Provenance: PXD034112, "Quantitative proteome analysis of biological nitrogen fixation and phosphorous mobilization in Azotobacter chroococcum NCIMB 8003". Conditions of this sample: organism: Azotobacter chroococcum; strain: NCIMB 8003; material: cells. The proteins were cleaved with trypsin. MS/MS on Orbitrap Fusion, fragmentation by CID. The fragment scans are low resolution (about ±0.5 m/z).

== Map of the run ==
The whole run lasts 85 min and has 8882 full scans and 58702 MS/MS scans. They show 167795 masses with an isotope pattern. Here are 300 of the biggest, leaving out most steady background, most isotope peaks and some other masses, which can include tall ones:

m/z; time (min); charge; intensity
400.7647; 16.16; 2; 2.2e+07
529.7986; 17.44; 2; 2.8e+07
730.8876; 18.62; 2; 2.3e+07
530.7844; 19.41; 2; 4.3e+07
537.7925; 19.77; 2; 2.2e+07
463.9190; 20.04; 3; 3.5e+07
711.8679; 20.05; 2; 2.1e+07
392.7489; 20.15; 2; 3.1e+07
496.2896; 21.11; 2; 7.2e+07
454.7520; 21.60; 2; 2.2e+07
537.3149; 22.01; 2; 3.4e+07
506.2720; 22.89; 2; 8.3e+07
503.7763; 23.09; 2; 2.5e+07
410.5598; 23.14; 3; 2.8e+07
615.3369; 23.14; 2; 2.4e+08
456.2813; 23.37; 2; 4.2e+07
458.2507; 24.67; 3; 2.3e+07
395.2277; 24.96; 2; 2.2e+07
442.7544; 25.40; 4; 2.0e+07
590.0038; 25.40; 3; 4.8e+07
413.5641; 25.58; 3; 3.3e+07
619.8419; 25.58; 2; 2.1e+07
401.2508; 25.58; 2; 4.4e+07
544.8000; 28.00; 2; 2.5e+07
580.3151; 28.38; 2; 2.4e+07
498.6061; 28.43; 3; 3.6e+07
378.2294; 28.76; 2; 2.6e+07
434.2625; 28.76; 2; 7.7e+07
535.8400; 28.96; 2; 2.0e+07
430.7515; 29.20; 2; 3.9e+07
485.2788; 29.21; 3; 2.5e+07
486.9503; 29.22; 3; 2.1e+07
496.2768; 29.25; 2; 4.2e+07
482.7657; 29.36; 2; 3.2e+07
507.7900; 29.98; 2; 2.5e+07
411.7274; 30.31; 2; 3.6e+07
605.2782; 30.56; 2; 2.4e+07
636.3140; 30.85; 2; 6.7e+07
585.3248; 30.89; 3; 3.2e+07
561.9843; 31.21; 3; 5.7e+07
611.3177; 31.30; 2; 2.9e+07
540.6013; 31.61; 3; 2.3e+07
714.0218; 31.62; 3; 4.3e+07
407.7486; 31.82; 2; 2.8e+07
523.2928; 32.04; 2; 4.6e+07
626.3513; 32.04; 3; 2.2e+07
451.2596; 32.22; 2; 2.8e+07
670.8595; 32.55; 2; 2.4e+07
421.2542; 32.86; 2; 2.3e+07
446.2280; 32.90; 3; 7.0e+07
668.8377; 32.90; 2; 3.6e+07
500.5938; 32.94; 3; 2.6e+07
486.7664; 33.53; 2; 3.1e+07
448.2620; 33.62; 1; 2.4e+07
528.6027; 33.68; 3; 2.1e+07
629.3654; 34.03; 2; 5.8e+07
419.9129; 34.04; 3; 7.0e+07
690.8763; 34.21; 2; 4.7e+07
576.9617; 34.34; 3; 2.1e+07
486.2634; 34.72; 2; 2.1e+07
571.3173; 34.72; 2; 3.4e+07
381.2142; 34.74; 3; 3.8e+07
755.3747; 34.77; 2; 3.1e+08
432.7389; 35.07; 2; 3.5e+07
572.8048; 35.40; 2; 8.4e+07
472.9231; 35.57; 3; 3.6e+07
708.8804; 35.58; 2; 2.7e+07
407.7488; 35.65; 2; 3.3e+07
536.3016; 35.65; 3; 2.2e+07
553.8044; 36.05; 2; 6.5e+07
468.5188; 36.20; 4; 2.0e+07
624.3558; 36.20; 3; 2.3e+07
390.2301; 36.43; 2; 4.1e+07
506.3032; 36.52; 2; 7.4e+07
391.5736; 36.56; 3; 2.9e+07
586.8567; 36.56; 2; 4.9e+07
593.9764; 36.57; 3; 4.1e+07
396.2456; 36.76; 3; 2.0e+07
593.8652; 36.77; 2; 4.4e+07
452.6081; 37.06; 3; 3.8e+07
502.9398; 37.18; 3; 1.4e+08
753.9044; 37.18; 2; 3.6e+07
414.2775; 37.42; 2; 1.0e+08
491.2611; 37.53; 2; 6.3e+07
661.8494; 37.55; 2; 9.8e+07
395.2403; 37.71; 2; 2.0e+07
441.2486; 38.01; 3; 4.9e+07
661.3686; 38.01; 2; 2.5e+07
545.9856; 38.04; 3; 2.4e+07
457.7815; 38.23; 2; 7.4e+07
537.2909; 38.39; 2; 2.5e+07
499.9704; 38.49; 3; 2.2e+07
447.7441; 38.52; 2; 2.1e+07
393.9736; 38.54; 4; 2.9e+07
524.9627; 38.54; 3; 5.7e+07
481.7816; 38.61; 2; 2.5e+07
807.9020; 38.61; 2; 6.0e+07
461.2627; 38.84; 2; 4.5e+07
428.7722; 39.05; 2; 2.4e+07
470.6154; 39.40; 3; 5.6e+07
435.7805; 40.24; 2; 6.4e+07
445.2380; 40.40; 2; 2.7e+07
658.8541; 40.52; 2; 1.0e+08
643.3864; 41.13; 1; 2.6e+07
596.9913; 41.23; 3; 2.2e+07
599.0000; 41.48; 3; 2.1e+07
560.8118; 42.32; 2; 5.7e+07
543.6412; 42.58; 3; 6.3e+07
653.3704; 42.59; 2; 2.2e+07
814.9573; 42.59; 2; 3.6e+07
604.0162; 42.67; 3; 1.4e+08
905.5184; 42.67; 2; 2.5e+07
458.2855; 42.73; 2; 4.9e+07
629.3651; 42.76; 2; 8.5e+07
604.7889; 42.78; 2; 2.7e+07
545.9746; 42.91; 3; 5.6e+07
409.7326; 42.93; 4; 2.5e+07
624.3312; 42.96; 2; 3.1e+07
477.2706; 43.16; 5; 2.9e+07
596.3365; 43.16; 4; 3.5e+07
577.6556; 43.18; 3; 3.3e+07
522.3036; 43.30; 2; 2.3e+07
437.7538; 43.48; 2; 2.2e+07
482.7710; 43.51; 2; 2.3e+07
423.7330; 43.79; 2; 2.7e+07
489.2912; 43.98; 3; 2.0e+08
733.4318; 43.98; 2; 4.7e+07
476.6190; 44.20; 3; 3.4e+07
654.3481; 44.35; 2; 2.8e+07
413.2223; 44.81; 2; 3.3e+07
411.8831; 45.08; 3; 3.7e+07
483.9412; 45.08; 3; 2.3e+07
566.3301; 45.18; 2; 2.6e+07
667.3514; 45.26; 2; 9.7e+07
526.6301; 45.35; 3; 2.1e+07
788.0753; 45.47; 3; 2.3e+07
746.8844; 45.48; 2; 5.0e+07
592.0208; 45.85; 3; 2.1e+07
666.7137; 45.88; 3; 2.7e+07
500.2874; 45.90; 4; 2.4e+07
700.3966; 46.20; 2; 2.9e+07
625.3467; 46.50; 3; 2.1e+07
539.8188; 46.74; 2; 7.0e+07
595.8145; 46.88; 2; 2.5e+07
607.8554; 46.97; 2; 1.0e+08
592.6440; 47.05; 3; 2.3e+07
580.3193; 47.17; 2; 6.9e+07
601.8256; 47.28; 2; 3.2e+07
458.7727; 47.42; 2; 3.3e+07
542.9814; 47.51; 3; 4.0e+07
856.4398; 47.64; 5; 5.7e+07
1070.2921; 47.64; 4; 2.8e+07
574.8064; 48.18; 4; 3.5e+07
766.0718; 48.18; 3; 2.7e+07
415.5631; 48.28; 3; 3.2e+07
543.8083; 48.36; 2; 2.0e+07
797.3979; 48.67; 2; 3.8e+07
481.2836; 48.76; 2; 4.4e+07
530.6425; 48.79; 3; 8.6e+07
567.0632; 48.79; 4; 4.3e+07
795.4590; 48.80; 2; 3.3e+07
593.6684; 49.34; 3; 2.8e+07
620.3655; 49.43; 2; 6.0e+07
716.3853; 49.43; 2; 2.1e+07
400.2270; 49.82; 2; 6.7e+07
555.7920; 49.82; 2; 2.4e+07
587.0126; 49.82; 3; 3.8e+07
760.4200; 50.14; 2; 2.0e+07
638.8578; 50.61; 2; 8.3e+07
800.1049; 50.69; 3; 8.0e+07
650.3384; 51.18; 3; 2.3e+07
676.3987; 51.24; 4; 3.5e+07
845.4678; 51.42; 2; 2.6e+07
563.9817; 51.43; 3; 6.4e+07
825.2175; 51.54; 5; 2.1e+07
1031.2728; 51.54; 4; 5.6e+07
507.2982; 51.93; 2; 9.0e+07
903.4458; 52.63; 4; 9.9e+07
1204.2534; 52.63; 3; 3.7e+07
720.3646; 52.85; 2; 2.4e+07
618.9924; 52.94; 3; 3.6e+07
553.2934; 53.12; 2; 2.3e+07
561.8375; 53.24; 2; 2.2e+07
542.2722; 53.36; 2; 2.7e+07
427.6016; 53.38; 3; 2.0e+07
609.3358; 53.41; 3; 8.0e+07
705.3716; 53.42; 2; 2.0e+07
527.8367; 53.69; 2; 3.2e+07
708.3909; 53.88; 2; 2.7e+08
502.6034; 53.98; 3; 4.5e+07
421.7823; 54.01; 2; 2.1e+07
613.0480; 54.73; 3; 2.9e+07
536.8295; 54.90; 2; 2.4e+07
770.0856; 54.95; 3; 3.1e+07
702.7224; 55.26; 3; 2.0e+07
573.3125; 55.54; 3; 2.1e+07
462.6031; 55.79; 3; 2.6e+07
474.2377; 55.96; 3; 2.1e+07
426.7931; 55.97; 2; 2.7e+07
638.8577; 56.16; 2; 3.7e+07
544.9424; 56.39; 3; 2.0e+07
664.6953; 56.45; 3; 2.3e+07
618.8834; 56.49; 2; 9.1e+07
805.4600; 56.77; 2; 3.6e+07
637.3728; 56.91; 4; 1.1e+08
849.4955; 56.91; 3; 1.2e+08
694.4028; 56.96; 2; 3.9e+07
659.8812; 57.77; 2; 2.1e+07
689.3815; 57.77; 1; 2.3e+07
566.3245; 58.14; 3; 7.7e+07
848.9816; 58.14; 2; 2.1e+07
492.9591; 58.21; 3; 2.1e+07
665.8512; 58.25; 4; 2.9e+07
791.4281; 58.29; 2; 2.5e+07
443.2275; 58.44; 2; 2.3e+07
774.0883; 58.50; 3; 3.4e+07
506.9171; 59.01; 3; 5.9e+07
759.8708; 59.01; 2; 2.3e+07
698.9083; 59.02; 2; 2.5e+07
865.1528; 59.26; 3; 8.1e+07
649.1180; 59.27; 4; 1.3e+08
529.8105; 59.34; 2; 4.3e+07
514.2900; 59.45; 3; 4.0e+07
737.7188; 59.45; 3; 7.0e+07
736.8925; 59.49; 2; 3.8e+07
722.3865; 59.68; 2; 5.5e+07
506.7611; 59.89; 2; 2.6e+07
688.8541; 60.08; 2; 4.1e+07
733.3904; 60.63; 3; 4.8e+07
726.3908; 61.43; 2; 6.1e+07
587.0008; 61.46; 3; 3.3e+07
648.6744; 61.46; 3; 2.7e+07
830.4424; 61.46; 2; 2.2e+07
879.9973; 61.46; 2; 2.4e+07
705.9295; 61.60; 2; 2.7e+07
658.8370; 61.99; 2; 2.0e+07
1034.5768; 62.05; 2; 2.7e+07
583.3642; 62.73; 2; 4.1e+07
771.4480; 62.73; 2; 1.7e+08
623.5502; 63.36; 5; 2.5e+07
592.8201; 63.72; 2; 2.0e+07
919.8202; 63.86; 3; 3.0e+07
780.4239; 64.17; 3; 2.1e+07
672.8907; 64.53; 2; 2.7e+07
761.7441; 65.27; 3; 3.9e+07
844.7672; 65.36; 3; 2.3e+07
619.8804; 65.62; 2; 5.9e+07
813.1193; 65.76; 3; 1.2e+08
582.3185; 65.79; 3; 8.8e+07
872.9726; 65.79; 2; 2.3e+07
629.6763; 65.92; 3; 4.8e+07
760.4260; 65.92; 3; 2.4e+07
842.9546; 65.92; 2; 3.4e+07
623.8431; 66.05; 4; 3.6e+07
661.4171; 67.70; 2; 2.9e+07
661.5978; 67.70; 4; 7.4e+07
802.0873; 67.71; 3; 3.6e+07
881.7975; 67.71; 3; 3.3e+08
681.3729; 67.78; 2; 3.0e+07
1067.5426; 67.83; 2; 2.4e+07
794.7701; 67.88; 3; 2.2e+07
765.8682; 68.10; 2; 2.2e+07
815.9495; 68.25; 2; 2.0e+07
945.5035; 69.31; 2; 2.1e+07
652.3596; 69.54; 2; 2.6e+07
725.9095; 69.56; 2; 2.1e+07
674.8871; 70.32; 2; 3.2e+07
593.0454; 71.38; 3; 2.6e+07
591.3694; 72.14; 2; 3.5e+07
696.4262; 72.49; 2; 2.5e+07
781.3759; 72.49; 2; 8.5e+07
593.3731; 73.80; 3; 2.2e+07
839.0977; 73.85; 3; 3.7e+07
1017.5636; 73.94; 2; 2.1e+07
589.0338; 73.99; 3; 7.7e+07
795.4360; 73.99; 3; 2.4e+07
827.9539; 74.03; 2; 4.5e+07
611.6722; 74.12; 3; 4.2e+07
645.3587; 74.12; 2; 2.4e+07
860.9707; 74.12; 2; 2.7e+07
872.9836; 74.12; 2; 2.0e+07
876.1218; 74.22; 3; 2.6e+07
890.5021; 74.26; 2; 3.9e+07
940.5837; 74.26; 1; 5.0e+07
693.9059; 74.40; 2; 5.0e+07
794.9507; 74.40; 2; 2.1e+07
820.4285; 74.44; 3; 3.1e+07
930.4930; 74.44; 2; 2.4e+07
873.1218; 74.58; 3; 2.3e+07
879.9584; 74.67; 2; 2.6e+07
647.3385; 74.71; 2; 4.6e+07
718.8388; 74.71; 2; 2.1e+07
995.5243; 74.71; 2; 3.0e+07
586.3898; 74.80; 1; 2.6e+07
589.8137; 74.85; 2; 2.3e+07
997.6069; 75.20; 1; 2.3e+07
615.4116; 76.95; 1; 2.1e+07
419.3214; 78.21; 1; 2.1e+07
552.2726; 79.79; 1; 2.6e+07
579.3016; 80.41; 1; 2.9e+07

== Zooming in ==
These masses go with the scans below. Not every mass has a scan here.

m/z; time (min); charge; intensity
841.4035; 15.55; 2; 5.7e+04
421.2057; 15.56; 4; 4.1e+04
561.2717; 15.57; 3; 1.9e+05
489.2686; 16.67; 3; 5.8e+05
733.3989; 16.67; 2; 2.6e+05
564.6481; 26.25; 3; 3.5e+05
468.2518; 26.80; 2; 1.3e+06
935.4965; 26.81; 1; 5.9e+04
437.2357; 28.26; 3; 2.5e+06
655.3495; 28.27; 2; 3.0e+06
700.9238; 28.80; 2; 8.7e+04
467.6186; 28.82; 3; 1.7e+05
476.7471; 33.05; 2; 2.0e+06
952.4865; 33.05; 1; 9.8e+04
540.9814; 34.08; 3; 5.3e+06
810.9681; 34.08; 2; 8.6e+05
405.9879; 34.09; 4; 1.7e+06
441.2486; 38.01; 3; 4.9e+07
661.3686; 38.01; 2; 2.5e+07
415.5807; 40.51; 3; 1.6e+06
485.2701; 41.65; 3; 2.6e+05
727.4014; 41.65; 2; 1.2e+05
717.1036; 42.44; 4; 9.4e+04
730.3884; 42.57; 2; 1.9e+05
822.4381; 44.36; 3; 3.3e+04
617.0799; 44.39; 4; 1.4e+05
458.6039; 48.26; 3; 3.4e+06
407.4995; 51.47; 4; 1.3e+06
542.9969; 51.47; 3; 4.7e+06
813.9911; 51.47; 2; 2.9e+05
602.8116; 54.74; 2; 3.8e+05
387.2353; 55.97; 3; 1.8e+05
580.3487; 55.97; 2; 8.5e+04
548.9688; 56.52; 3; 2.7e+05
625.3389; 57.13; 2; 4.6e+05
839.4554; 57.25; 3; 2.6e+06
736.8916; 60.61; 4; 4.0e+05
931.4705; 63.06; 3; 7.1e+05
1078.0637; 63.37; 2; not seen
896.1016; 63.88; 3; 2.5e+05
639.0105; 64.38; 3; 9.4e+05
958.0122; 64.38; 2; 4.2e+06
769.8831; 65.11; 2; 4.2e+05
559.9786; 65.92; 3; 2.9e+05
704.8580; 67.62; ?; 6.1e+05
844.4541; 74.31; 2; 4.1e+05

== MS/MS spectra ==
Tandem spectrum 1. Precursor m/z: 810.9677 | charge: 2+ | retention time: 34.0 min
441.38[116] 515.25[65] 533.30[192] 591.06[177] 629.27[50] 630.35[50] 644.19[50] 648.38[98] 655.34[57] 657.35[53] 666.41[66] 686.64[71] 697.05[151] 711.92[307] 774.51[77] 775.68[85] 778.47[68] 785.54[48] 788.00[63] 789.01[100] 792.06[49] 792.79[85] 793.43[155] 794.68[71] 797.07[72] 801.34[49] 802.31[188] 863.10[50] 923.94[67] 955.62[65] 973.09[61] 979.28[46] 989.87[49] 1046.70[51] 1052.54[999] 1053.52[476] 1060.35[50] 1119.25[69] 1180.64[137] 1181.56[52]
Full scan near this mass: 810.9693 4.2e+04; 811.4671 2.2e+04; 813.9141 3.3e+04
Leading candidate: VVLEKPIGHDLASSR (near certain, 99%)
Peaks accounted for: b4 at 441.38, y5-H2O at 515.25, y5 at 533.30, y11++ at 591.06, y6 or b6-H2O at 648.38, y12++ at 655.34, b6 at 666.41, y13++ at 711.92, y7 at 785.54, y10 at 1052.54, y10 13C at 1053.52, y11 at 1180.64, y11 13C at 1181.56

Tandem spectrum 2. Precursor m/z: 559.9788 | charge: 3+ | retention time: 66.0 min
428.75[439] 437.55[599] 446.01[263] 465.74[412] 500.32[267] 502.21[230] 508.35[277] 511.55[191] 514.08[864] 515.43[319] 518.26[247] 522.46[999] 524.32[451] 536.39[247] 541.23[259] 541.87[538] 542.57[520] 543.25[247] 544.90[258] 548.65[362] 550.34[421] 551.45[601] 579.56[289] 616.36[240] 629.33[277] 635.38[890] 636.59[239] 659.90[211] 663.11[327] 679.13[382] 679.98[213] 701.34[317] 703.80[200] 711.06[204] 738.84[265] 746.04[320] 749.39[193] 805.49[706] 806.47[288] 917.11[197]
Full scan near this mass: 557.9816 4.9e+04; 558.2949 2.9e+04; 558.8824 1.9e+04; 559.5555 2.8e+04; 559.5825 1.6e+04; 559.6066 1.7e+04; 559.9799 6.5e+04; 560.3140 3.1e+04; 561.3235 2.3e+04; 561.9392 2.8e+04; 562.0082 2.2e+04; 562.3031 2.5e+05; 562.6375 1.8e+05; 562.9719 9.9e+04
Leading candidate: MRTELNQGLIDFLK (near certain, 99%)
Peaks accounted for: b7++ at 437.55, b8++ at 465.74, b4-H2O at 500.32, b4 at 518.26, b9++ or y4 at 522.46, y9++ at 524.32, y5 at 635.38, y7 at 805.49, y7 13C at 806.47

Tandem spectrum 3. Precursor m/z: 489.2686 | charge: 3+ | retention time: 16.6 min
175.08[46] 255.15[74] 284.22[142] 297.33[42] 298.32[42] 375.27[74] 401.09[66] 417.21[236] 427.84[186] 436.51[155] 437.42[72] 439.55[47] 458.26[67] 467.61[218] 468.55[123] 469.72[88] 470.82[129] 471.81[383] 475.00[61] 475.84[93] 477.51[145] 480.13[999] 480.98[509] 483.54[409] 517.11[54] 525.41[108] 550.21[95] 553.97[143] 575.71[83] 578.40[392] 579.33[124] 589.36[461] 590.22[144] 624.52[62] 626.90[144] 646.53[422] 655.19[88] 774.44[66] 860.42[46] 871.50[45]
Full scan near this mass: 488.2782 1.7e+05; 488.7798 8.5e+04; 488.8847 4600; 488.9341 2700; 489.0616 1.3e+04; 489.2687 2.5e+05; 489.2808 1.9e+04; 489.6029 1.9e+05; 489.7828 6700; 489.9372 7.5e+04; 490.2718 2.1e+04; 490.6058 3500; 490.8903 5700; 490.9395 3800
Leading candidate: GRRPGAPGQTAGANR (near certain, 99%)
Peaks accounted for: y1 at 175.08, b6++ at 298.32, b8++ at 375.27, y4 at 417.21, y9++ at 436.51, b9++ at 439.55, y10++ at 471.81, precursor-H2O+++ at 483.54, b11++ at 525.41, b12++ at 553.97, b6-NH3 at 578.40, b6-NH3 13C at 579.33, y6 at 589.36, y6 13C at 590.22, y13++ at 626.90, b14++ at 646.53, y8 at 774.44, b9-NH3 at 860.42, y9 at 871.50

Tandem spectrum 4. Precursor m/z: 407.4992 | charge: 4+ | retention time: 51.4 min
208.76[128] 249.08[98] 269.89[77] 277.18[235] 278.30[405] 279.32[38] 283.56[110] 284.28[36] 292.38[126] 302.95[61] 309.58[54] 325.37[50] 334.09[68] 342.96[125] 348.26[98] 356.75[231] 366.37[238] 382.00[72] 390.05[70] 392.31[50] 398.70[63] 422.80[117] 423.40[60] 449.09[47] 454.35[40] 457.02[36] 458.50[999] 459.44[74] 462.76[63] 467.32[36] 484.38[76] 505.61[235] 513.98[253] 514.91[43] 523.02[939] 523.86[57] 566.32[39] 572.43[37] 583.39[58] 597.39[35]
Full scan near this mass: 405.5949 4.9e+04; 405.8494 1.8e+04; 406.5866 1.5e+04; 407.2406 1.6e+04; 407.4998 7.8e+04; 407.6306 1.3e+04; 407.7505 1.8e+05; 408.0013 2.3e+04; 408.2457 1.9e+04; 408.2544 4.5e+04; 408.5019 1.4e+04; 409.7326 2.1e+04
Leading candidate: LKQNVEALLSDLKR (near certain, 99%)
Peaks accounted for: y3++ at 208.76, b5++ at 292.38, b6++ at 356.75, y6++ at 366.37, b7++ at 392.31, y7++ at 422.80, y8++ at 458.50, b4 at 484.38, b9++ or y13+++ at 505.61, y9-H2O++ at 513.98, y9++ at 523.02, y10++ at 572.43, b5 at 583.39

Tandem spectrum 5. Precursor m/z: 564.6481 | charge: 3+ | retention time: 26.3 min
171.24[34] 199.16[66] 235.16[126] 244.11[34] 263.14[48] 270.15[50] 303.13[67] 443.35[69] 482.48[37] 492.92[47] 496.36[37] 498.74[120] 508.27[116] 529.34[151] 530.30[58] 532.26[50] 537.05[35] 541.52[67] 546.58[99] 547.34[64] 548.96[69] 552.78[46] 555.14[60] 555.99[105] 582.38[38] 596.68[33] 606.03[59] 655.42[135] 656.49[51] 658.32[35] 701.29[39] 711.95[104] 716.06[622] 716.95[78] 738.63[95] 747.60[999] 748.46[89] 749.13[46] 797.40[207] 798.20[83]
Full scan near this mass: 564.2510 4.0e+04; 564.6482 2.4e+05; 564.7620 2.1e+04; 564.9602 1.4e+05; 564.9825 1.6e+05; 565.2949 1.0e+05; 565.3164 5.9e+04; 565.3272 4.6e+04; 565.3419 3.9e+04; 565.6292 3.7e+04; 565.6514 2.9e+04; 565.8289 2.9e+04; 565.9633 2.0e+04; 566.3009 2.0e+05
Leading candidate: none found

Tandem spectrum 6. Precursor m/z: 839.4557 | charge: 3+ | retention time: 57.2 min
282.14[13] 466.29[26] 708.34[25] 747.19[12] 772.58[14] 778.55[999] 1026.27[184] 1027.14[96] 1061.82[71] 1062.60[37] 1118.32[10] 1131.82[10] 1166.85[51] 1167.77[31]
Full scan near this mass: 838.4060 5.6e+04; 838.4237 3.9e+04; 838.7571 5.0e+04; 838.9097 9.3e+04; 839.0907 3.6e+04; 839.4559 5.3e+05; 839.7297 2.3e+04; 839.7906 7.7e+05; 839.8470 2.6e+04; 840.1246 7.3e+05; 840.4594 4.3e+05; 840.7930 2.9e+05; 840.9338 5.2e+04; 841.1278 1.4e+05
Leading candidate: ALPIAPEQGFGRPNPQNVQVMPR (toss-up, 60%)
Peaks accounted for: b3 at 282.14, b5 at 466.29, y19+++ at 708.34, y21+++ at 778.55, y18++ at 1026.27, y19++ at 1061.82, y21++ at 1166.85

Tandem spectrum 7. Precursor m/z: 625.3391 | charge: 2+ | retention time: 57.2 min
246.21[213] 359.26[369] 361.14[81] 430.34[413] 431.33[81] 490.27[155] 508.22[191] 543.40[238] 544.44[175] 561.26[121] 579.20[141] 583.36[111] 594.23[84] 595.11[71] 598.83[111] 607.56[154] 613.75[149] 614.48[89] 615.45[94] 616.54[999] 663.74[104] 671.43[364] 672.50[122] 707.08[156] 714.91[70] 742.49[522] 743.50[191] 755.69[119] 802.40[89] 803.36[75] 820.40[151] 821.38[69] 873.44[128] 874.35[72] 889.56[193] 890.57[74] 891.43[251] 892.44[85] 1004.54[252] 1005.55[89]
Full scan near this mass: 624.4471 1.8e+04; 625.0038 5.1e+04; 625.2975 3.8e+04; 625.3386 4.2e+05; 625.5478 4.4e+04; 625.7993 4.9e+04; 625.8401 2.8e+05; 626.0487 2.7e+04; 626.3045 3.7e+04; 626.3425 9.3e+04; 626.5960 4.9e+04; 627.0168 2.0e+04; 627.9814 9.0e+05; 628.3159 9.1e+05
Leading candidate: SGTDFAQLAIAR (near certain, 99%)
Peaks accounted for: y2 or b3 at 246.21, y3 at 359.26, b4 at 361.14, y4 at 430.34, y4 13C at 431.33, b5-H2O at 490.27, b5 at 508.22, y5 at 543.40, b6-H2O at 561.26, b6 at 579.20, precursor-H2O++ at 616.54, y6 at 671.43, y6 13C at 672.50, y7 at 742.49, y7 13C at 743.50, b8-H2O at 802.40, b8 at 820.40, b8 13C at 821.38, b9-H2O at 873.44, y8 at 889.56, y8 13C at 890.57, b9 at 891.43, b9 13C at 892.44, y9 or b10 at 1004.54

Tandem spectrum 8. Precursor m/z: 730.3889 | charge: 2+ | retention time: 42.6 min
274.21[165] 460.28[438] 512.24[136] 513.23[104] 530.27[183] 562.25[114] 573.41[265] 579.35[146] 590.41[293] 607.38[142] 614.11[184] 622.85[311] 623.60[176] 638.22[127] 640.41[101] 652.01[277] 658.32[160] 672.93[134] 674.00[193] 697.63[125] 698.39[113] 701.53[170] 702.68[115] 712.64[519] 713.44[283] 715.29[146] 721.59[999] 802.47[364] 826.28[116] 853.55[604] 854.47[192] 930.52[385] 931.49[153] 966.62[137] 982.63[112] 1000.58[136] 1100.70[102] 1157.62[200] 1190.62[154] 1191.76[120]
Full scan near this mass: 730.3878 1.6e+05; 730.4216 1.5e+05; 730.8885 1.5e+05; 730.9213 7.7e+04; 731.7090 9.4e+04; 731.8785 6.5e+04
Leading candidate: NTSGGIQTQLGEVR (near certain, 99%)
Peaks accounted for: y2 at 274.21, y4 at 460.28, b6-H2O at 512.24, b6 at 530.27, y5 at 573.41, y11++ at 579.35, y12++ at 622.85, b7-H2O at 640.41, b7 at 658.32, y6 at 701.53, precursor-H2O++ at 721.59, y7 at 802.47, y8 at 930.52, y8 13C at 931.49, b10 at 1000.58, y10 at 1100.70, y11 at 1157.62

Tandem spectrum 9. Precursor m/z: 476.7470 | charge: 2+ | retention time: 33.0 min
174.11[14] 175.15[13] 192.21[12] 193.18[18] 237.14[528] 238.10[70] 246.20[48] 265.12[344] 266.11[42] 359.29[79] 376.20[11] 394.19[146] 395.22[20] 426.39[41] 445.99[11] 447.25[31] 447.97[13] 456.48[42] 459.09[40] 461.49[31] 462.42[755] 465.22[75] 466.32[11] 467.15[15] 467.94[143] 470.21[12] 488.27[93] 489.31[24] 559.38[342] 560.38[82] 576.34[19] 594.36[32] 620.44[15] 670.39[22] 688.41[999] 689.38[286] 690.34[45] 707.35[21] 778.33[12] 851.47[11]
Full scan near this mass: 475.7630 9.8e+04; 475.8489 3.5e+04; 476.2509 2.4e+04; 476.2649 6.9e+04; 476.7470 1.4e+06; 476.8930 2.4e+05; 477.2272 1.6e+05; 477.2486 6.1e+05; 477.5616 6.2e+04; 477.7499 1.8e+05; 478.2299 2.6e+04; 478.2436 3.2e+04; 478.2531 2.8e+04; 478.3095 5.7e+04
Leading candidate: TYEAELAR (near certain, 99%)
Peaks accounted for: a2 at 237.14, y2 at 246.20, b2 at 265.12, y3 at 359.29, b3-H2O at 376.20, b3 at 394.19, b3 13C at 395.22, y7++ at 426.39, b4-H2O at 447.25, b4 at 465.22, b4 13C at 466.32, precursor-H2O++ at 467.94, y4 at 488.27, y4 13C at 489.31, y5 at 559.38, y5 13C at 560.38, b5 at 594.36, y6-H2O at 670.39, y6 at 688.41, b6 at 707.35

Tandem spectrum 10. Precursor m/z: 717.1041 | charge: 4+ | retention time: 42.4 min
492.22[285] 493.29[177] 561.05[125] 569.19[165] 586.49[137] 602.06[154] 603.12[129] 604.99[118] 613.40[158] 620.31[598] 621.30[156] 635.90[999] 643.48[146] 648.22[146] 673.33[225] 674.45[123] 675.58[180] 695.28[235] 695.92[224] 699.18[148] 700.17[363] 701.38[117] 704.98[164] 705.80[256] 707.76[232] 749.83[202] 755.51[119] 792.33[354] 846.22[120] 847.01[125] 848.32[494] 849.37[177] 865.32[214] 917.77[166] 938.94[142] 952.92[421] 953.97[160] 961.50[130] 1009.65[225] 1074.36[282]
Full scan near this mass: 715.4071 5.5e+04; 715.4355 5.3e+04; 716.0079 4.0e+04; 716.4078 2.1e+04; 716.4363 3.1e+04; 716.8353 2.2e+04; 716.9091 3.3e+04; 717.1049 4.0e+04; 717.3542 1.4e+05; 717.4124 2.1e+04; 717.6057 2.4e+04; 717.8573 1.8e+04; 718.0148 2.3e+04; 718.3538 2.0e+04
Leading candidate: VHEAGPYADHREVQDEALEVQYGPR (very likely, 90%)
Peaks accounted for: y4 at 492.22, y5 at 620.31, y5 13C at 621.30, b17+++ at 635.90, b21+++ at 792.33, y7 at 848.32, y7 13C at 849.37, b16++ at 917.77, b17++ at 952.92, y8 at 961.50, b18++ at 1009.65, b19++ at 1074.36

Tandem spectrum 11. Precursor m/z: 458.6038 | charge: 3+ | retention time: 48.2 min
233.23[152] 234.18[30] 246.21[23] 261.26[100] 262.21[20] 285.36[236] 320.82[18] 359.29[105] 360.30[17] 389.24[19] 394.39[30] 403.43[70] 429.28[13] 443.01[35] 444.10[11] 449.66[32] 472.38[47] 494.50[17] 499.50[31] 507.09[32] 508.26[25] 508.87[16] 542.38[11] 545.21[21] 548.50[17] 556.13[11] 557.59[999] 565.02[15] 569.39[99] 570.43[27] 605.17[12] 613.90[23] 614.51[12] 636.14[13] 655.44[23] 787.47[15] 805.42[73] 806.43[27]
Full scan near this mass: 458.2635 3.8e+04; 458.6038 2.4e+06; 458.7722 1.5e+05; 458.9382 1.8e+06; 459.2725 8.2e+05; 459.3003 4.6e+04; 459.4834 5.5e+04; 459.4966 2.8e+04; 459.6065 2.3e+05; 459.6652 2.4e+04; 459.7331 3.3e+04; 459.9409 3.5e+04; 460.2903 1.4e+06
Leading candidate: FITDKEAPLLAR (likely, 75%); or FITDKEAPLIAR (long shot, 25%)
Mass alone cannot separate the I and L versions.
Peaks accounted for (best match): a2 at 233.23, y2 at 246.21, b2 at 261.26, y5++ at 285.36, y3 at 359.29, y3 13C at 360.30, b7-H2O++ at 394.39, b7++ at 403.43, y4 at 472.38, b9-H2O++ at 499.50, y9++ at 507.09, y10++ at 557.59, y5 at 569.39, y5 13C at 570.43, y11++ at 613.90, b7 at 805.42, b7 13C at 806.43

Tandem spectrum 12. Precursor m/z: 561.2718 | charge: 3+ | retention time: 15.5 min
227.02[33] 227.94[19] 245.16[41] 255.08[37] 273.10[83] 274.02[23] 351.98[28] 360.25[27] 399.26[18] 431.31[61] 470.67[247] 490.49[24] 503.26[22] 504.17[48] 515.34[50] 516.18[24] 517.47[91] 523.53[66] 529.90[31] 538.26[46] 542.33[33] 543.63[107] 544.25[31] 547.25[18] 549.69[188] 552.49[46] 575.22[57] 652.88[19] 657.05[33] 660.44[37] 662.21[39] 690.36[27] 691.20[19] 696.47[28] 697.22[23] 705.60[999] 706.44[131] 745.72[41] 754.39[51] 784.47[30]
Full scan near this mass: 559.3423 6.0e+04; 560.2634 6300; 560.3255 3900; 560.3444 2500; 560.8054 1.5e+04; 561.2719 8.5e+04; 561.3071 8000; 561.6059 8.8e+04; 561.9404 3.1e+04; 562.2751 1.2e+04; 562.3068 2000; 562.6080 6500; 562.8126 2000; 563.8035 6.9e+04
Leading candidate: GGGTPYGASHHAGGDGKR (near certain, 99%)
Peaks accounted for: b4-H2O at 255.08, b4 at 273.10, y3 at 360.25, y14+++ at 470.67, y16-H2O+++ at 517.47, y13++ at 657.05, y7 at 660.44, b16++ at 690.36, y14++ at 705.60, b17++ at 754.39, y16++ at 784.47

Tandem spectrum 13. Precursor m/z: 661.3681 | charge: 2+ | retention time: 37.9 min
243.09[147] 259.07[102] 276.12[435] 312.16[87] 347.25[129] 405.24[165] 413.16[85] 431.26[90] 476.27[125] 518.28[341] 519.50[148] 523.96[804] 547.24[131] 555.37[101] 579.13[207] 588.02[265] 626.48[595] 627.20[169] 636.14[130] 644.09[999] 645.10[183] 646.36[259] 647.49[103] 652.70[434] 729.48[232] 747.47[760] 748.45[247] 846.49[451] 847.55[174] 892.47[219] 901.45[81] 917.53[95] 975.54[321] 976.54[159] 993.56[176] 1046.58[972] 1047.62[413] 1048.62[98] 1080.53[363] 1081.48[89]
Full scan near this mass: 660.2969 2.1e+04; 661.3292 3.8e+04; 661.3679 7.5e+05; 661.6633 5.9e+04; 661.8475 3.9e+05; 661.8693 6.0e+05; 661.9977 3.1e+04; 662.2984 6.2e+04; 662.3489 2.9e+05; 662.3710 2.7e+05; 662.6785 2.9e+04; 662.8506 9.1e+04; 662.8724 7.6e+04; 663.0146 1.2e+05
Leading candidate: FQAEVTKLTER (near certain, 99%)
Peaks accounted for: b2-NH3 at 259.07, b2 at 276.12, b3 at 347.25, y3 at 405.24, b4 at 476.27, y4 at 518.28, y9++ at 523.96, a5 at 547.24, y10++ at 588.02, y5 at 646.36, y5 13C at 647.49, precursor-H2O++ at 652.70, y6-H2O at 729.48, y6 at 747.47, y6 13C at 748.45, y7 at 846.49, y7 13C at 847.55, b8 at 917.53, y8 at 975.54, y8 13C at 976.54, y9 at 1046.58, y9 13C at 1047.62

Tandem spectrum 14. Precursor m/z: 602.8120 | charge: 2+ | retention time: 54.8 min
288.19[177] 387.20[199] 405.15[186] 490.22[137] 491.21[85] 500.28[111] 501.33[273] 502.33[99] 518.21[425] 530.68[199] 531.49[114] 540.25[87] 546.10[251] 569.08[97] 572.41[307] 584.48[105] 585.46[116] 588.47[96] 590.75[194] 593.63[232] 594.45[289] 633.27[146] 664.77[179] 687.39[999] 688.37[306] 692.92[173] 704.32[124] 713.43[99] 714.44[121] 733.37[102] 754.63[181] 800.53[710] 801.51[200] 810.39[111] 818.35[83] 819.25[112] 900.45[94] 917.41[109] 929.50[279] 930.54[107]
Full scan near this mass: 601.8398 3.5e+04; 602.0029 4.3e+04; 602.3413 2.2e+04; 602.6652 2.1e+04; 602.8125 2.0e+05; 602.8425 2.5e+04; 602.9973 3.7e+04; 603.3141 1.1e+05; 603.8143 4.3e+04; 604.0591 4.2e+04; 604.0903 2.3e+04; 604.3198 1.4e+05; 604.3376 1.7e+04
Leading candidate: SGMELDANVLR (near certain, 98%)
Peaks accounted for: y2 at 288.19, y3 or b4-H2O at 387.20, b4 at 405.15, a5 at 490.22, b5-H2O at 500.28, y4 at 501.33, y4 13C at 502.33, b5 at 518.21, y5 at 572.41, b6 at 633.27, y6 at 687.39, y6 13C at 688.37, b7 at 704.32, y7 at 800.53, y7 13C at 801.51, b8 at 818.35, b9-NH3 at 900.45, b9 at 917.41, y8 at 929.50, y8 13C at 930.54

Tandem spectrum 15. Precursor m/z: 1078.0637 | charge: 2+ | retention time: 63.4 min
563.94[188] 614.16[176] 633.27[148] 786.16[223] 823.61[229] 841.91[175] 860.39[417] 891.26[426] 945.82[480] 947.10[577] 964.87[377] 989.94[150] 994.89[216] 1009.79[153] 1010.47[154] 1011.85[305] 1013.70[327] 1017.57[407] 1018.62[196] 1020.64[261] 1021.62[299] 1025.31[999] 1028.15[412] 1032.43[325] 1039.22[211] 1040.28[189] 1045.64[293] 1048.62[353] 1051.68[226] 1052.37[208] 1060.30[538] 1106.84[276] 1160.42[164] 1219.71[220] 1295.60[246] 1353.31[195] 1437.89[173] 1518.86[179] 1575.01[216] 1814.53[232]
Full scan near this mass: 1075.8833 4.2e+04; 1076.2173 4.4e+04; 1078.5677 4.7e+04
Leading candidate: unknown

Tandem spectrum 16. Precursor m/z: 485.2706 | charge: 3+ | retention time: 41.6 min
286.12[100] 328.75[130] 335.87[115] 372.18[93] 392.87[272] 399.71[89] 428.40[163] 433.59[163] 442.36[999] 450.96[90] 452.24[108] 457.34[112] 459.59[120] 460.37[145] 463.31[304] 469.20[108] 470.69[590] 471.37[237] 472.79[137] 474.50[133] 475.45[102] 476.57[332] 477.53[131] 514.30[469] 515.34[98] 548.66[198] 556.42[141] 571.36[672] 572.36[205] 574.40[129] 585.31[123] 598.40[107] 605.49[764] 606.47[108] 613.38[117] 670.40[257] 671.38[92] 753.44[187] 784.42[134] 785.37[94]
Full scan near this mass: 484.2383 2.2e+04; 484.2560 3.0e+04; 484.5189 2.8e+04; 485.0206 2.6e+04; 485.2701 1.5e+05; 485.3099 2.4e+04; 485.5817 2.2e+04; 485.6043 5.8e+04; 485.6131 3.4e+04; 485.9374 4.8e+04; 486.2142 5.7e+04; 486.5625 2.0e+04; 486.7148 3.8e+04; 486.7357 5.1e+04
Leading candidate: DREIAAQVGPELR (near certain, 99%)
Peaks accounted for: b6++ at 328.75, y6++ at 335.87, b7++ at 392.87, y7++ at 399.71, b8++ at 442.36, y9++ or b9++ at 470.69, y4 or b4 at 514.30, y5 at 571.36, y5 13C at 572.36, b5 at 585.31, y6 at 670.40, y6 13C at 671.38, b7 at 784.42

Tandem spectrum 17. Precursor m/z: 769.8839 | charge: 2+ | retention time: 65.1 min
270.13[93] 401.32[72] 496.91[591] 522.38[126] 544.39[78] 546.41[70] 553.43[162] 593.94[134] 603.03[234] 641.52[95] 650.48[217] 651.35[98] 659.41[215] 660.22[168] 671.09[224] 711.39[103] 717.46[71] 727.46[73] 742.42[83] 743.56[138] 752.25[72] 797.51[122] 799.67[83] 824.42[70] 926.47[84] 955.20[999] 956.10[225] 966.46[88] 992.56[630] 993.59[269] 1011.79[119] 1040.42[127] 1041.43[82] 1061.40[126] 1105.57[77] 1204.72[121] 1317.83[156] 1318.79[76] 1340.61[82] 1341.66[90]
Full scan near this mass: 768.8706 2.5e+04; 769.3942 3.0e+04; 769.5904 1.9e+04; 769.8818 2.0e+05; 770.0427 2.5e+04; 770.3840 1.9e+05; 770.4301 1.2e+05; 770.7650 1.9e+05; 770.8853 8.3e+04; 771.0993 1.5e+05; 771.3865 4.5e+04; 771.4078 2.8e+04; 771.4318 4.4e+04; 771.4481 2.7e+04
Leading candidate: VVGGWNEFQFAER (very likely, 90%)
Peaks accounted for: y4 at 522.38, y5 at 650.48, y5 13C at 651.35, y11++ at 671.09, b7 at 742.42, y6 at 797.51, y7 at 926.47, y8 at 1040.42, y8 13C at 1041.43, y11 at 1340.61

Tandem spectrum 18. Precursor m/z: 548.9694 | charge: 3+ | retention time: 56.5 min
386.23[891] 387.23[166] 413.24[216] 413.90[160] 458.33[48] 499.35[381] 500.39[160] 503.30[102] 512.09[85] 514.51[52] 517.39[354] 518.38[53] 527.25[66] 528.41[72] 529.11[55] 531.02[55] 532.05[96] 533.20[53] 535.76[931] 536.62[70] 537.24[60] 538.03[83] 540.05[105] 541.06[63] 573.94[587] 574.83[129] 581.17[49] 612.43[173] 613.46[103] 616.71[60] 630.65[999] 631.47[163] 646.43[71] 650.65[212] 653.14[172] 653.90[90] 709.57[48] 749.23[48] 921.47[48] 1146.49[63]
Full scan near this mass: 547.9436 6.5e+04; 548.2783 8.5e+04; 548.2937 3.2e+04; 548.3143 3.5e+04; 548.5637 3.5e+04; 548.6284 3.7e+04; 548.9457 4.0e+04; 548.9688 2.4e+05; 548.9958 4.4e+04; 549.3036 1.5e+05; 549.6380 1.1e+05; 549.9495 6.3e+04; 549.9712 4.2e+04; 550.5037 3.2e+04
Leading candidate: VRAEDYDALLIPGGR (very likely, 90%)
Peaks accounted for: y4 at 386.23, y4 13C at 387.23, y5 at 499.35, y5 13C at 500.39, b9++ at 517.39, y10++ at 538.03, b10++ at 573.94, y6 at 612.43, b11++ at 630.65, b10 at 1146.49

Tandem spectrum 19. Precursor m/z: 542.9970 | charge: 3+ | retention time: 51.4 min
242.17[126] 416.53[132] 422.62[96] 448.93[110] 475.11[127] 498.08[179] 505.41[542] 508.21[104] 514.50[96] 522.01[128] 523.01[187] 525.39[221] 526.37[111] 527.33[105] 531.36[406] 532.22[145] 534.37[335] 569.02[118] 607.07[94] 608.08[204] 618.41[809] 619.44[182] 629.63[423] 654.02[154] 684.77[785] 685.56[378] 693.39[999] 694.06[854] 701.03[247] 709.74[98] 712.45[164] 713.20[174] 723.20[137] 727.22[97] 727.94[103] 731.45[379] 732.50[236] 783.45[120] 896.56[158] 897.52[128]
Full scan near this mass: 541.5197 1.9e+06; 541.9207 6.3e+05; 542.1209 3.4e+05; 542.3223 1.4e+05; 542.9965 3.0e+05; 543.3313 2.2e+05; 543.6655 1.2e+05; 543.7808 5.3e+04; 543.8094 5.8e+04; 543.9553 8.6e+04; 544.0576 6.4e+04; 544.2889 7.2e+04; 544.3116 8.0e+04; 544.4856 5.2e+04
Leading candidate: LKQNVEALLSDLKR (near certain, 99%)
Peaks accounted for: b2 at 242.17, b8++ at 448.93, b9++ at 505.41, y9++ at 523.01, y4 at 531.36, y4 13C at 532.22, y5 at 618.41, y5 13C at 619.44, y11++ at 629.63, b12-H2O++ at 654.02, y12++ at 693.39, b6 at 712.45, b13++ at 727.22, y6 at 731.45, b7 at 783.45, b8 at 896.56

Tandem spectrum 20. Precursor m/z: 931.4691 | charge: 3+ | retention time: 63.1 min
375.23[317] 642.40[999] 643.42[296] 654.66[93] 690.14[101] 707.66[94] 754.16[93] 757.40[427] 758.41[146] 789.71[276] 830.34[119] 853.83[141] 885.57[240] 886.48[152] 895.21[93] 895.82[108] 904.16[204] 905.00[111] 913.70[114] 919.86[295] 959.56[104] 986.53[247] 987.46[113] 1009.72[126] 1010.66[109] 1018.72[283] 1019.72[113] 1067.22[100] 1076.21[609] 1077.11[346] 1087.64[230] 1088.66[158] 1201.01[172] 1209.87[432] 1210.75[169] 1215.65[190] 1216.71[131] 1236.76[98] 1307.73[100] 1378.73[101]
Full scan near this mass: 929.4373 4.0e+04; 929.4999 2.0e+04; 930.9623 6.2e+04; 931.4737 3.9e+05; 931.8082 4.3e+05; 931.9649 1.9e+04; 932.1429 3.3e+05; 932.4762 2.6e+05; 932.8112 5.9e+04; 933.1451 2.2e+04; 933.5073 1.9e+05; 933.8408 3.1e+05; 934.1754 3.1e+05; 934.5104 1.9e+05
Leading candidate: NRFDIALENYAAQAQTTQDPGIAER (near certain, 99%)
Peaks accounted for: y3 at 375.23, y6 at 642.40, y6 13C at 643.42, b11++ at 654.66, b12++ at 690.14, b13++ at 754.16, y7 at 757.40, y7 13C at 758.41, b14++ at 789.71, b7 at 830.34, b15++ at 853.83, y8 at 885.57, y8 13C at 886.48, b16-H2O++ at 895.21, b16++ at 904.16, b8 at 959.56, y9 at 986.53, y9 13C at 987.46, b18-H2O++ at 1009.72, b18++ at 1018.72, b19-H2O++ at 1067.22, b19++ at 1076.21, y10 at 1087.64, y10 13C at 1088.66, b22++ at 1209.87, y11 at 1215.65, y11 13C at 1216.71, b11 at 1307.73, b12 at 1378.73

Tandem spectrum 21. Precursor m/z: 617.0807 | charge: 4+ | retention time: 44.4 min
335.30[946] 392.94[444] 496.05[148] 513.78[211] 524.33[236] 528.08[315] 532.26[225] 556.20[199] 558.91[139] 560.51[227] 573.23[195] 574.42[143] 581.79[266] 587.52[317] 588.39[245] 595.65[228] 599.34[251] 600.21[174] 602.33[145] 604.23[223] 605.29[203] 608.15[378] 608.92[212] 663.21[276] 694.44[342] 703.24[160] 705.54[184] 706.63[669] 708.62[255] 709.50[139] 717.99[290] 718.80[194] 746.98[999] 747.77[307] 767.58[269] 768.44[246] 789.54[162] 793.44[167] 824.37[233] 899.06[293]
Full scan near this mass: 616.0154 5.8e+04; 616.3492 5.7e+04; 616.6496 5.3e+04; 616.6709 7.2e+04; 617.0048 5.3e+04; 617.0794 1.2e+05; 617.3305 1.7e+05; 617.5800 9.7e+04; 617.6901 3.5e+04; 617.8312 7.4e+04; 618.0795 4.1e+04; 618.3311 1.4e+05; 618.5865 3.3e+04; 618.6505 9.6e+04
Leading candidate: VQDHTGRFIGIGEVGDDGRIAPR (very likely, 90%)
Peaks accounted for: y6++ at 335.30, y7++ at 392.94, b9++ at 528.08, y14++ at 706.63, y20+++ or b20+++ at 708.62, b17++ at 899.06

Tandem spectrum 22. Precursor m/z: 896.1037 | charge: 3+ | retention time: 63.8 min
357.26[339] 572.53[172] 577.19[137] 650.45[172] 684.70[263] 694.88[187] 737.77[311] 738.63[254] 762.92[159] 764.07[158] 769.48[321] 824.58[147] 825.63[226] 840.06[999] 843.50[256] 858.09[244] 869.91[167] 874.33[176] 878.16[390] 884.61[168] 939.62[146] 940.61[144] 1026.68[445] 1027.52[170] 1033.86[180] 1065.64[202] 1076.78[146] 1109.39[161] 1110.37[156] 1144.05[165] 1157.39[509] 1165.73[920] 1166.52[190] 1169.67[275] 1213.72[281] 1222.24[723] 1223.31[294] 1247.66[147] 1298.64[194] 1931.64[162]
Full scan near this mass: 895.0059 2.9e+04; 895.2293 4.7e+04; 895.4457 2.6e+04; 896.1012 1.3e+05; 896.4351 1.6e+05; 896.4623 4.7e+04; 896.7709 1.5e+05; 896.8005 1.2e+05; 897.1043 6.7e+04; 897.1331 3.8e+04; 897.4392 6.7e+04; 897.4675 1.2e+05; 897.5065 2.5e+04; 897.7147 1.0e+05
Leading candidate: ELLHEEMQSGYAEDDDSPGLILPK (very likely, 90%)
Peaks accounted for: y3 at 357.26, b12++ at 694.88, y7 at 737.77, y8 at 824.58, b15++ at 874.33, y9 at 939.62, b20++ at 1109.39, b21++ at 1165.73, y11 at 1169.67, b22++ at 1222.24, y12 at 1298.64

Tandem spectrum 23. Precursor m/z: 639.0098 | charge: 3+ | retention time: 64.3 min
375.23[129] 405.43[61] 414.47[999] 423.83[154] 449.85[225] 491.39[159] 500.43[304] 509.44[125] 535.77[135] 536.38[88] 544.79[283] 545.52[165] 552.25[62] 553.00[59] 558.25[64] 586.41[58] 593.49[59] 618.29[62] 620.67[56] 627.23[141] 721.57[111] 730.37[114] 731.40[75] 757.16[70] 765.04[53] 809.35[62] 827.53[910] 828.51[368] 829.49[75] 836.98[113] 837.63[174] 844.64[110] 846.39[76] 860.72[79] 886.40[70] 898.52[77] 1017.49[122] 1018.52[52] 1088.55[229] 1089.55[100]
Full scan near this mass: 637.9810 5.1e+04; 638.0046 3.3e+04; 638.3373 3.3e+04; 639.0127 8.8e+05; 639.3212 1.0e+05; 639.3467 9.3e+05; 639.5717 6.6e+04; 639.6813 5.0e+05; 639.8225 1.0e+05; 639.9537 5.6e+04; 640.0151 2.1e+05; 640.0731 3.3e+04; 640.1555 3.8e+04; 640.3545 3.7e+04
Leading candidate: ELPEFNSSLAPSGQAVIR (very likely, 90%)
Peaks accounted for: y8++ at 414.47, y9++ at 449.85, b9-H2O++ at 500.43, b9++ at 509.44, b10-H2O++ at 535.77, b10++ at 544.79, y5 at 586.41, b6 or y7 at 730.37, b15++ at 765.04, y8 at 827.53, y8 13C at 828.51, y16++ at 836.98, b8-H2O at 886.40, y9 at 898.52, b9 at 1017.49, b9 13C at 1018.52, b10 at 1088.55, b10 13C at 1089.55

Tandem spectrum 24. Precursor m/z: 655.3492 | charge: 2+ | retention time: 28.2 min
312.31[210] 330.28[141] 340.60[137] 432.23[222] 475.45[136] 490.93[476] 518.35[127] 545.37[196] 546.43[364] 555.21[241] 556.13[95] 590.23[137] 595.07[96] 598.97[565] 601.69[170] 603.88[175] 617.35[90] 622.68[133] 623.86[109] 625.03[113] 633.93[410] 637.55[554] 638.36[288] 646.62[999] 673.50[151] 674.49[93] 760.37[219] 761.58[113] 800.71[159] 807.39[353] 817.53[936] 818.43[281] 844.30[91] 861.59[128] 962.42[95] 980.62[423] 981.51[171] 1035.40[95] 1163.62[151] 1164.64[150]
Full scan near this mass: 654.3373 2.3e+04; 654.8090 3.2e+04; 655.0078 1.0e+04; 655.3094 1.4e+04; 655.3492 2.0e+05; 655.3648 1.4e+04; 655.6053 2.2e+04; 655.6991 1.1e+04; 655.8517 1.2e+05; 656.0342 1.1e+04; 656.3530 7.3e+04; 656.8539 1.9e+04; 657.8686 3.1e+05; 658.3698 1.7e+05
Leading candidate: LSEYGSQLREK (near certain, 99%)
Peaks accounted for: b3-H2O at 312.31, b3 at 330.28, y3 at 432.23, y8++ at 490.93, y4 at 545.37, y9-H2O++ at 546.43, y10++ at 598.97, b6 at 637.55, b6 13C at 638.36, precursor-H2O++ at 646.62, y5 at 673.50, y6 at 760.37, y7 at 817.53, y7 13C at 818.43, y8 at 980.62, y8 13C at 981.51, b10 at 1163.62

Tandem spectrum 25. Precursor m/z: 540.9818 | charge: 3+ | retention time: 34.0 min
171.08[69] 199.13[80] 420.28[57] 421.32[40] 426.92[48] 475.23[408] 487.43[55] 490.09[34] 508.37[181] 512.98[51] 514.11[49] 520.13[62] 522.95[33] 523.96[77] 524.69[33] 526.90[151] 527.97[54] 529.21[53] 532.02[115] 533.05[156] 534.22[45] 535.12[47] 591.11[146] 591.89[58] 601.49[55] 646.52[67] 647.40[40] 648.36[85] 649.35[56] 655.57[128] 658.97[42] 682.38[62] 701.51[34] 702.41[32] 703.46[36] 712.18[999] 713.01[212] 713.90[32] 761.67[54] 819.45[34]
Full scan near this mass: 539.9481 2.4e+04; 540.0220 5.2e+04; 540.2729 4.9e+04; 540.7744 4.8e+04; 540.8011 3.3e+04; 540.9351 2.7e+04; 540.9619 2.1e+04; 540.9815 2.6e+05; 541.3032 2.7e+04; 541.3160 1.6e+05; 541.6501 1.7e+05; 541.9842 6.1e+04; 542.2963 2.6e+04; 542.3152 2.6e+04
Same neutral mass as scan 1, at another charge and at about the same time. Shared peaks include scan 1's y5, y11++, y12++ and y13++.
Leading candidate: VVLEKPIGHDLASSR (near certain, 99%)
Peaks accounted for: a2 at 171.08, b2 at 199.13, y4 at 420.28, y13+++ at 475.23, b9++ at 487.43, y14+++ at 508.37, y10++ at 526.90, y5 at 533.05, y5 13C at 534.22, y11++ at 591.11, b11++ at 601.49, y6 at 648.36, y12++ at 655.57, y13++ at 712.18

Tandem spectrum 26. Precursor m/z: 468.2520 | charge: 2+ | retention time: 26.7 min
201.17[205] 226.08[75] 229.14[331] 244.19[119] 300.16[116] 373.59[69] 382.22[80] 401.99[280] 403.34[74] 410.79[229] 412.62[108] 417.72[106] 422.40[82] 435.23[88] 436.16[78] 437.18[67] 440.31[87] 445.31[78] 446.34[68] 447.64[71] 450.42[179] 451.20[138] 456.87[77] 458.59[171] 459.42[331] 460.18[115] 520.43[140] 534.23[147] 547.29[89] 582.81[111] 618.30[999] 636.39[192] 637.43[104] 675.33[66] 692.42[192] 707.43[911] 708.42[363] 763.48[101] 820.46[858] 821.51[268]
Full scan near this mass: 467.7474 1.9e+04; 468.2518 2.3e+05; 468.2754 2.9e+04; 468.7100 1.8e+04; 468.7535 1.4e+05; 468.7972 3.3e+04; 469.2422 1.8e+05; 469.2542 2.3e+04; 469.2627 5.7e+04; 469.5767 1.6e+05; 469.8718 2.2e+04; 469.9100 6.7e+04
Leading candidate: VEAYAGTKP (near certain, 99%)
Peaks accounted for: a2 at 201.17, y2-H2O at 226.08, b2 at 229.14, y2 at 244.19, b3 at 300.16, a4 at 435.23, b4-H2O at 445.31, precursor-H2O++ at 459.42, b5 at 534.23, y6 at 636.39, y6 13C at 637.43, b7-NH3 at 675.33, b7 at 692.42, y7 at 707.43, y7 13C at 708.42, b8 at 820.46, b8 13C at 821.51

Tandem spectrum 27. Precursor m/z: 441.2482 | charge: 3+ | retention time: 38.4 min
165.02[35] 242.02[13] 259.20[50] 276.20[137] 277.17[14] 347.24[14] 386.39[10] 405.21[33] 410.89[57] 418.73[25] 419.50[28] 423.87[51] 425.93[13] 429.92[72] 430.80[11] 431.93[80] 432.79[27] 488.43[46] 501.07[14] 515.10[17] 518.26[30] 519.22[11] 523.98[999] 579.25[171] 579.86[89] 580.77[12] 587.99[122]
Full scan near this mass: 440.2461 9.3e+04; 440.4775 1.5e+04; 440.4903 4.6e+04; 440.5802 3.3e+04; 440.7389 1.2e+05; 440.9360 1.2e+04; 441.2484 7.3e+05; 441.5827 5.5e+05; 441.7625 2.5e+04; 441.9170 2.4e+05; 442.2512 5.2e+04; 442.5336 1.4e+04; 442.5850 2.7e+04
Same neutral mass as scan 13, at another charge and at about the same time. The peaks in common include that scan's b2, y3, y4, y9++ and y10++.
Leading candidate: FQAEVTKLTER (near certain, 99%)
Peaks accounted for: b2-NH3 at 259.20, b2 at 276.20, y3 at 405.21, y7++ at 423.87, y8++ at 488.43, y4 at 518.26, y4 13C at 519.22, y9++ at 523.98, y10-H2O++ or y10-NH3++ at 579.25, y10++ at 587.99

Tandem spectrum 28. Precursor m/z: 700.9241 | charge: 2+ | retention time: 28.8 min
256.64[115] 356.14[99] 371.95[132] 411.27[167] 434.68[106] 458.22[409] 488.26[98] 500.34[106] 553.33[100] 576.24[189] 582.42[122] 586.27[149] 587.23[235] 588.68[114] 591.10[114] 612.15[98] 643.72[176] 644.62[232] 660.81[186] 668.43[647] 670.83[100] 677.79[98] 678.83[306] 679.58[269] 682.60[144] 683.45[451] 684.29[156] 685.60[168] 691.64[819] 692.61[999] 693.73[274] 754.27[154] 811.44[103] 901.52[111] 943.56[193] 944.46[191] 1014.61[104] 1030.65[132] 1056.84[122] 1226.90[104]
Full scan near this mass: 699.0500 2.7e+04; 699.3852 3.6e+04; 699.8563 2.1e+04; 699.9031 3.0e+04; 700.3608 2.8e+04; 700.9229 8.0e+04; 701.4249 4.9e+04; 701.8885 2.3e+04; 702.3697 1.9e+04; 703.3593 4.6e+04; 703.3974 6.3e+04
Leading candidate: LTRESKVEAVLR (near certain, 99%)
Peaks accounted for: y4 at 458.22, b4 at 500.34, y5 or b5 at 587.23, precursor-H2O++ at 691.64, y8 at 901.52, b8 at 943.56, b9 at 1014.61, y9 at 1030.65

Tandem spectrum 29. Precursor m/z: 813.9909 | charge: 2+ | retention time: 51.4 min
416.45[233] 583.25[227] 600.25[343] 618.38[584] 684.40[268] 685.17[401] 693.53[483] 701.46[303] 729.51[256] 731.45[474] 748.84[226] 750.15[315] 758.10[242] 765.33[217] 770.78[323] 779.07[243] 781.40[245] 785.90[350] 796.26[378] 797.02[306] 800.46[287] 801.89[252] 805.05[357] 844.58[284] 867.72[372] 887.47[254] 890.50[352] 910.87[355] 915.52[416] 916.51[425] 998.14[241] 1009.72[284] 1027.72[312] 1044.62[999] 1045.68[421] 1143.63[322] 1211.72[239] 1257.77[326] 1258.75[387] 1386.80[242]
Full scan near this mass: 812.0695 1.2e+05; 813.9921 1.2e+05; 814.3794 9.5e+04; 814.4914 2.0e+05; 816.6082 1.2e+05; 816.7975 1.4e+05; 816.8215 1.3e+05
Same neutral mass as scan 19, at another charge and at about the same time. Shared peaks include scan 19's y5, y6 and y12++.
Leading candidate: LKQNVEALLSDLKR (near certain, 99%)
Peaks accounted for: y3 at 416.45, b5 at 583.25, y5 at 618.38, a6 at 684.40, y12++ at 693.53, y6 at 731.45, b7-H2O at 765.33, precursor-H2O++ at 805.05, y7 at 844.58, y8 at 915.52, b9 at 1009.72, y9 at 1044.62, y9 13C at 1045.68, y10 at 1143.63, b11 at 1211.72, y11 at 1257.77

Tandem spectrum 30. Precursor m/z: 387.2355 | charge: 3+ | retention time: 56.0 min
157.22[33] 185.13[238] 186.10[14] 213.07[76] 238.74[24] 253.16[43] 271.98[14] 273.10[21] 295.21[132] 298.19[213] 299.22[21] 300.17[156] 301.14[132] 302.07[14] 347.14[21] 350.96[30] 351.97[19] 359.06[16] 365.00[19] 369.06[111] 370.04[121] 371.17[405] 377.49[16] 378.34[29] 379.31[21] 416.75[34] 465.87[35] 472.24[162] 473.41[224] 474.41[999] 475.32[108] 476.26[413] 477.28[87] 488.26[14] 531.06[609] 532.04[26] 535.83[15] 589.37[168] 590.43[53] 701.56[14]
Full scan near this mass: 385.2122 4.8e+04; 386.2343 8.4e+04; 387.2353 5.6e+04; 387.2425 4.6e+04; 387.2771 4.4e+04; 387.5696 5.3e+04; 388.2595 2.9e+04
Leading candidate: VLDMLEKLAK (very likely, 95%)
Peaks accounted for: a2 at 185.13, b2 at 213.07, a3 at 300.17, y7++ at 416.75, b8++ at 472.24, y8++ at 474.41, y9++ at 531.06

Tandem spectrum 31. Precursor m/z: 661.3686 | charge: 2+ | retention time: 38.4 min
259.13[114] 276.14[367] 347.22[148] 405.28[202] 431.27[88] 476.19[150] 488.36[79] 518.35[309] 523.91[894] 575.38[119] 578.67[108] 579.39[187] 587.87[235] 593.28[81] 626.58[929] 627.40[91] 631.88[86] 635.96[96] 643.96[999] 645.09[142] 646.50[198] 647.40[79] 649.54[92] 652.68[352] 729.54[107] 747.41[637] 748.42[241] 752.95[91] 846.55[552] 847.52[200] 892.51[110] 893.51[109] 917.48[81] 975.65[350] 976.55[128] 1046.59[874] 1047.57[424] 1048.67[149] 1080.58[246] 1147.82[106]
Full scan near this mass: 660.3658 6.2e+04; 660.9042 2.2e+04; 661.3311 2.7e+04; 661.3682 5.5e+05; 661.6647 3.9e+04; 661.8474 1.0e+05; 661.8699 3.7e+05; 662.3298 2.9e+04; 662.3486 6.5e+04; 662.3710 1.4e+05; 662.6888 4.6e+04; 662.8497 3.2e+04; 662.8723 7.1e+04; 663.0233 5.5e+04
The same neutral mass as scan 27, at another charge and at about the same time. Shared peaks include that scan's b2, y3, y4, y8++, y9++ and y10++.
Leading candidate: FQAEVTKLTER (near certain, 99%)
Peaks accounted for: b2-NH3 at 259.13, b2 at 276.14, b3 at 347.22, y3 at 405.28, b4 at 476.19, y8++ at 488.36, y4 at 518.35, y9++ at 523.91, b5 at 575.38, y10++ at 587.87, y5 at 646.50, y5 13C at 647.40, precursor-H2O++ at 652.68, y6-H2O at 729.54, y6 at 747.41, y6 13C at 748.42, y7 at 846.55, y7 13C at 847.52, b8 at 917.48, y8 at 975.65, y8 13C at 976.55, y9 at 1046.59, y9 13C at 1047.57

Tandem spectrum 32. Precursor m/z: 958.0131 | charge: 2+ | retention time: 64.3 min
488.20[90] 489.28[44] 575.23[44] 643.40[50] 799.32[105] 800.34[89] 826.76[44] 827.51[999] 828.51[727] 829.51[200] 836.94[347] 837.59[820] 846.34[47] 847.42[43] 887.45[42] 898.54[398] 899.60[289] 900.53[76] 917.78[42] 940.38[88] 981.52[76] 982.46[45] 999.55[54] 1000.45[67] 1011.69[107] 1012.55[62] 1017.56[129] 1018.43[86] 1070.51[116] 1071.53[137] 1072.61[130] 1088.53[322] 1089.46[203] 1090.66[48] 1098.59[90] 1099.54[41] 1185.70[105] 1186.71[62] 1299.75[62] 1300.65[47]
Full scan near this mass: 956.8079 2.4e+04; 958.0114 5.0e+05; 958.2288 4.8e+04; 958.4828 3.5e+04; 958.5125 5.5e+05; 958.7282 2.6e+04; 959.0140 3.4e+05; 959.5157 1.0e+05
The same neutral mass as scan 23, at another charge and at about the same time. Recurring here: that scan's b9, b10, y8, y9 and y16++.
Leading candidate: ELPEFNSSLAPSGQAVIR (very likely, 90%)
Peaks accounted for: y6 at 643.40, b7-H2O at 799.32, y8 at 827.51, y16++ at 836.94, b8-NH3 at 887.45, y9 at 898.54, y9 13C at 899.60, b9-H2O at 999.55, b9-NH3 at 1000.45, y10 at 1011.69, y10 13C at 1012.55, b9 at 1017.56, b9 13C at 1018.43, b10-H2O at 1070.51, b10-NH3 at 1071.53, b10 at 1088.53, b10 13C at 1089.46, y11 at 1098.59, y11 13C at 1099.54, y12 at 1185.70, y12 13C at 1186.71, y13 at 1299.75, y13 13C at 1300.65

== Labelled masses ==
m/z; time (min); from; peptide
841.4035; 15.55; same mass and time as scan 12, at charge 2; GGGTPYGASHHAGGDGKR
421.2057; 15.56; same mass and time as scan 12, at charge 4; GGGTPYGASHHAGGDGKR
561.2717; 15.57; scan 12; GGGTPYGASHHAGGDGKR
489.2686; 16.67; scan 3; GRRPGAPGQTAGANR
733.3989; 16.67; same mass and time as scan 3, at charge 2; GRRPGAPGQTAGANR
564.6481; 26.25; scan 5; no label
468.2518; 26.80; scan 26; VEAYAGTKP
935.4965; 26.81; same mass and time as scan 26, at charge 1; VEAYAGTKP
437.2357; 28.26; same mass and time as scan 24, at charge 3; LSEYGSQLREK
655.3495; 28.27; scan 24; LSEYGSQLREK
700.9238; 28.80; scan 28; LTRESKVEAVLR
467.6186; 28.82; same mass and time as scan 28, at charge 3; LTRESKVEAVLR
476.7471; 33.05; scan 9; TYEAELAR
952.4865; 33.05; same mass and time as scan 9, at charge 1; TYEAELAR
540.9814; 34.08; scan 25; VVLEKPIGHDLASSR
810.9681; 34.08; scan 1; VVLEKPIGHDLASSR
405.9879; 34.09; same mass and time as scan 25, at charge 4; VVLEKPIGHDLASSR
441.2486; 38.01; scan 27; FQAEVTKLTER
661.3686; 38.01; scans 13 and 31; FQAEVTKLTER
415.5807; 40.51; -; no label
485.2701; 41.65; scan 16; DREIAAQVGPELR
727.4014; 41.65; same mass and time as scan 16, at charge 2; DREIAAQVGPELR
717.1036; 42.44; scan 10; VHEAGPYADHREVQDEALEVQYGPR
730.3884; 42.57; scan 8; NTSGGIQTQLGEVR
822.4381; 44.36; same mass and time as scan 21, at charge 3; VQDHTGRFIGIGEVGDDGRIAPR
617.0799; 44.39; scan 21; VQDHTGRFIGIGEVGDDGRIAPR
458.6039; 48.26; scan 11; FITDKEAPLLAR (I or L uncertain)
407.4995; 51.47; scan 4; LKQNVEALLSDLKR
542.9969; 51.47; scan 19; LKQNVEALLSDLKR
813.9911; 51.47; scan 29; LKQNVEALLSDLKR
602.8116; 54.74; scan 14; SGMELDANVLR
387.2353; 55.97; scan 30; VLDMLEKLAK
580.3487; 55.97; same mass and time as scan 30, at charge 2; VLDMLEKLAK
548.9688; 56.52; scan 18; VRAEDYDALLIPGGR
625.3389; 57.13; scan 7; SGTDFAQLAIAR
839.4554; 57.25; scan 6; ALPIAPEQGFGRPNPQNVQVMPR (uncertain)
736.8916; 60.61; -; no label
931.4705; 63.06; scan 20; NRFDIALENYAAQAQTTQDPGIAER
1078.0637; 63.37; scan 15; no label
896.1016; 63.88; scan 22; ELLHEEMQSGYAEDDDSPGLILPK
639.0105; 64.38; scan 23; ELPEFNSSLAPSGQAVIR
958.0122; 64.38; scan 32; ELPEFNSSLAPSGQAVIR
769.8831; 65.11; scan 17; VVGGWNEFQFAER
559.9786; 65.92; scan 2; MRTELNQGLIDFLK
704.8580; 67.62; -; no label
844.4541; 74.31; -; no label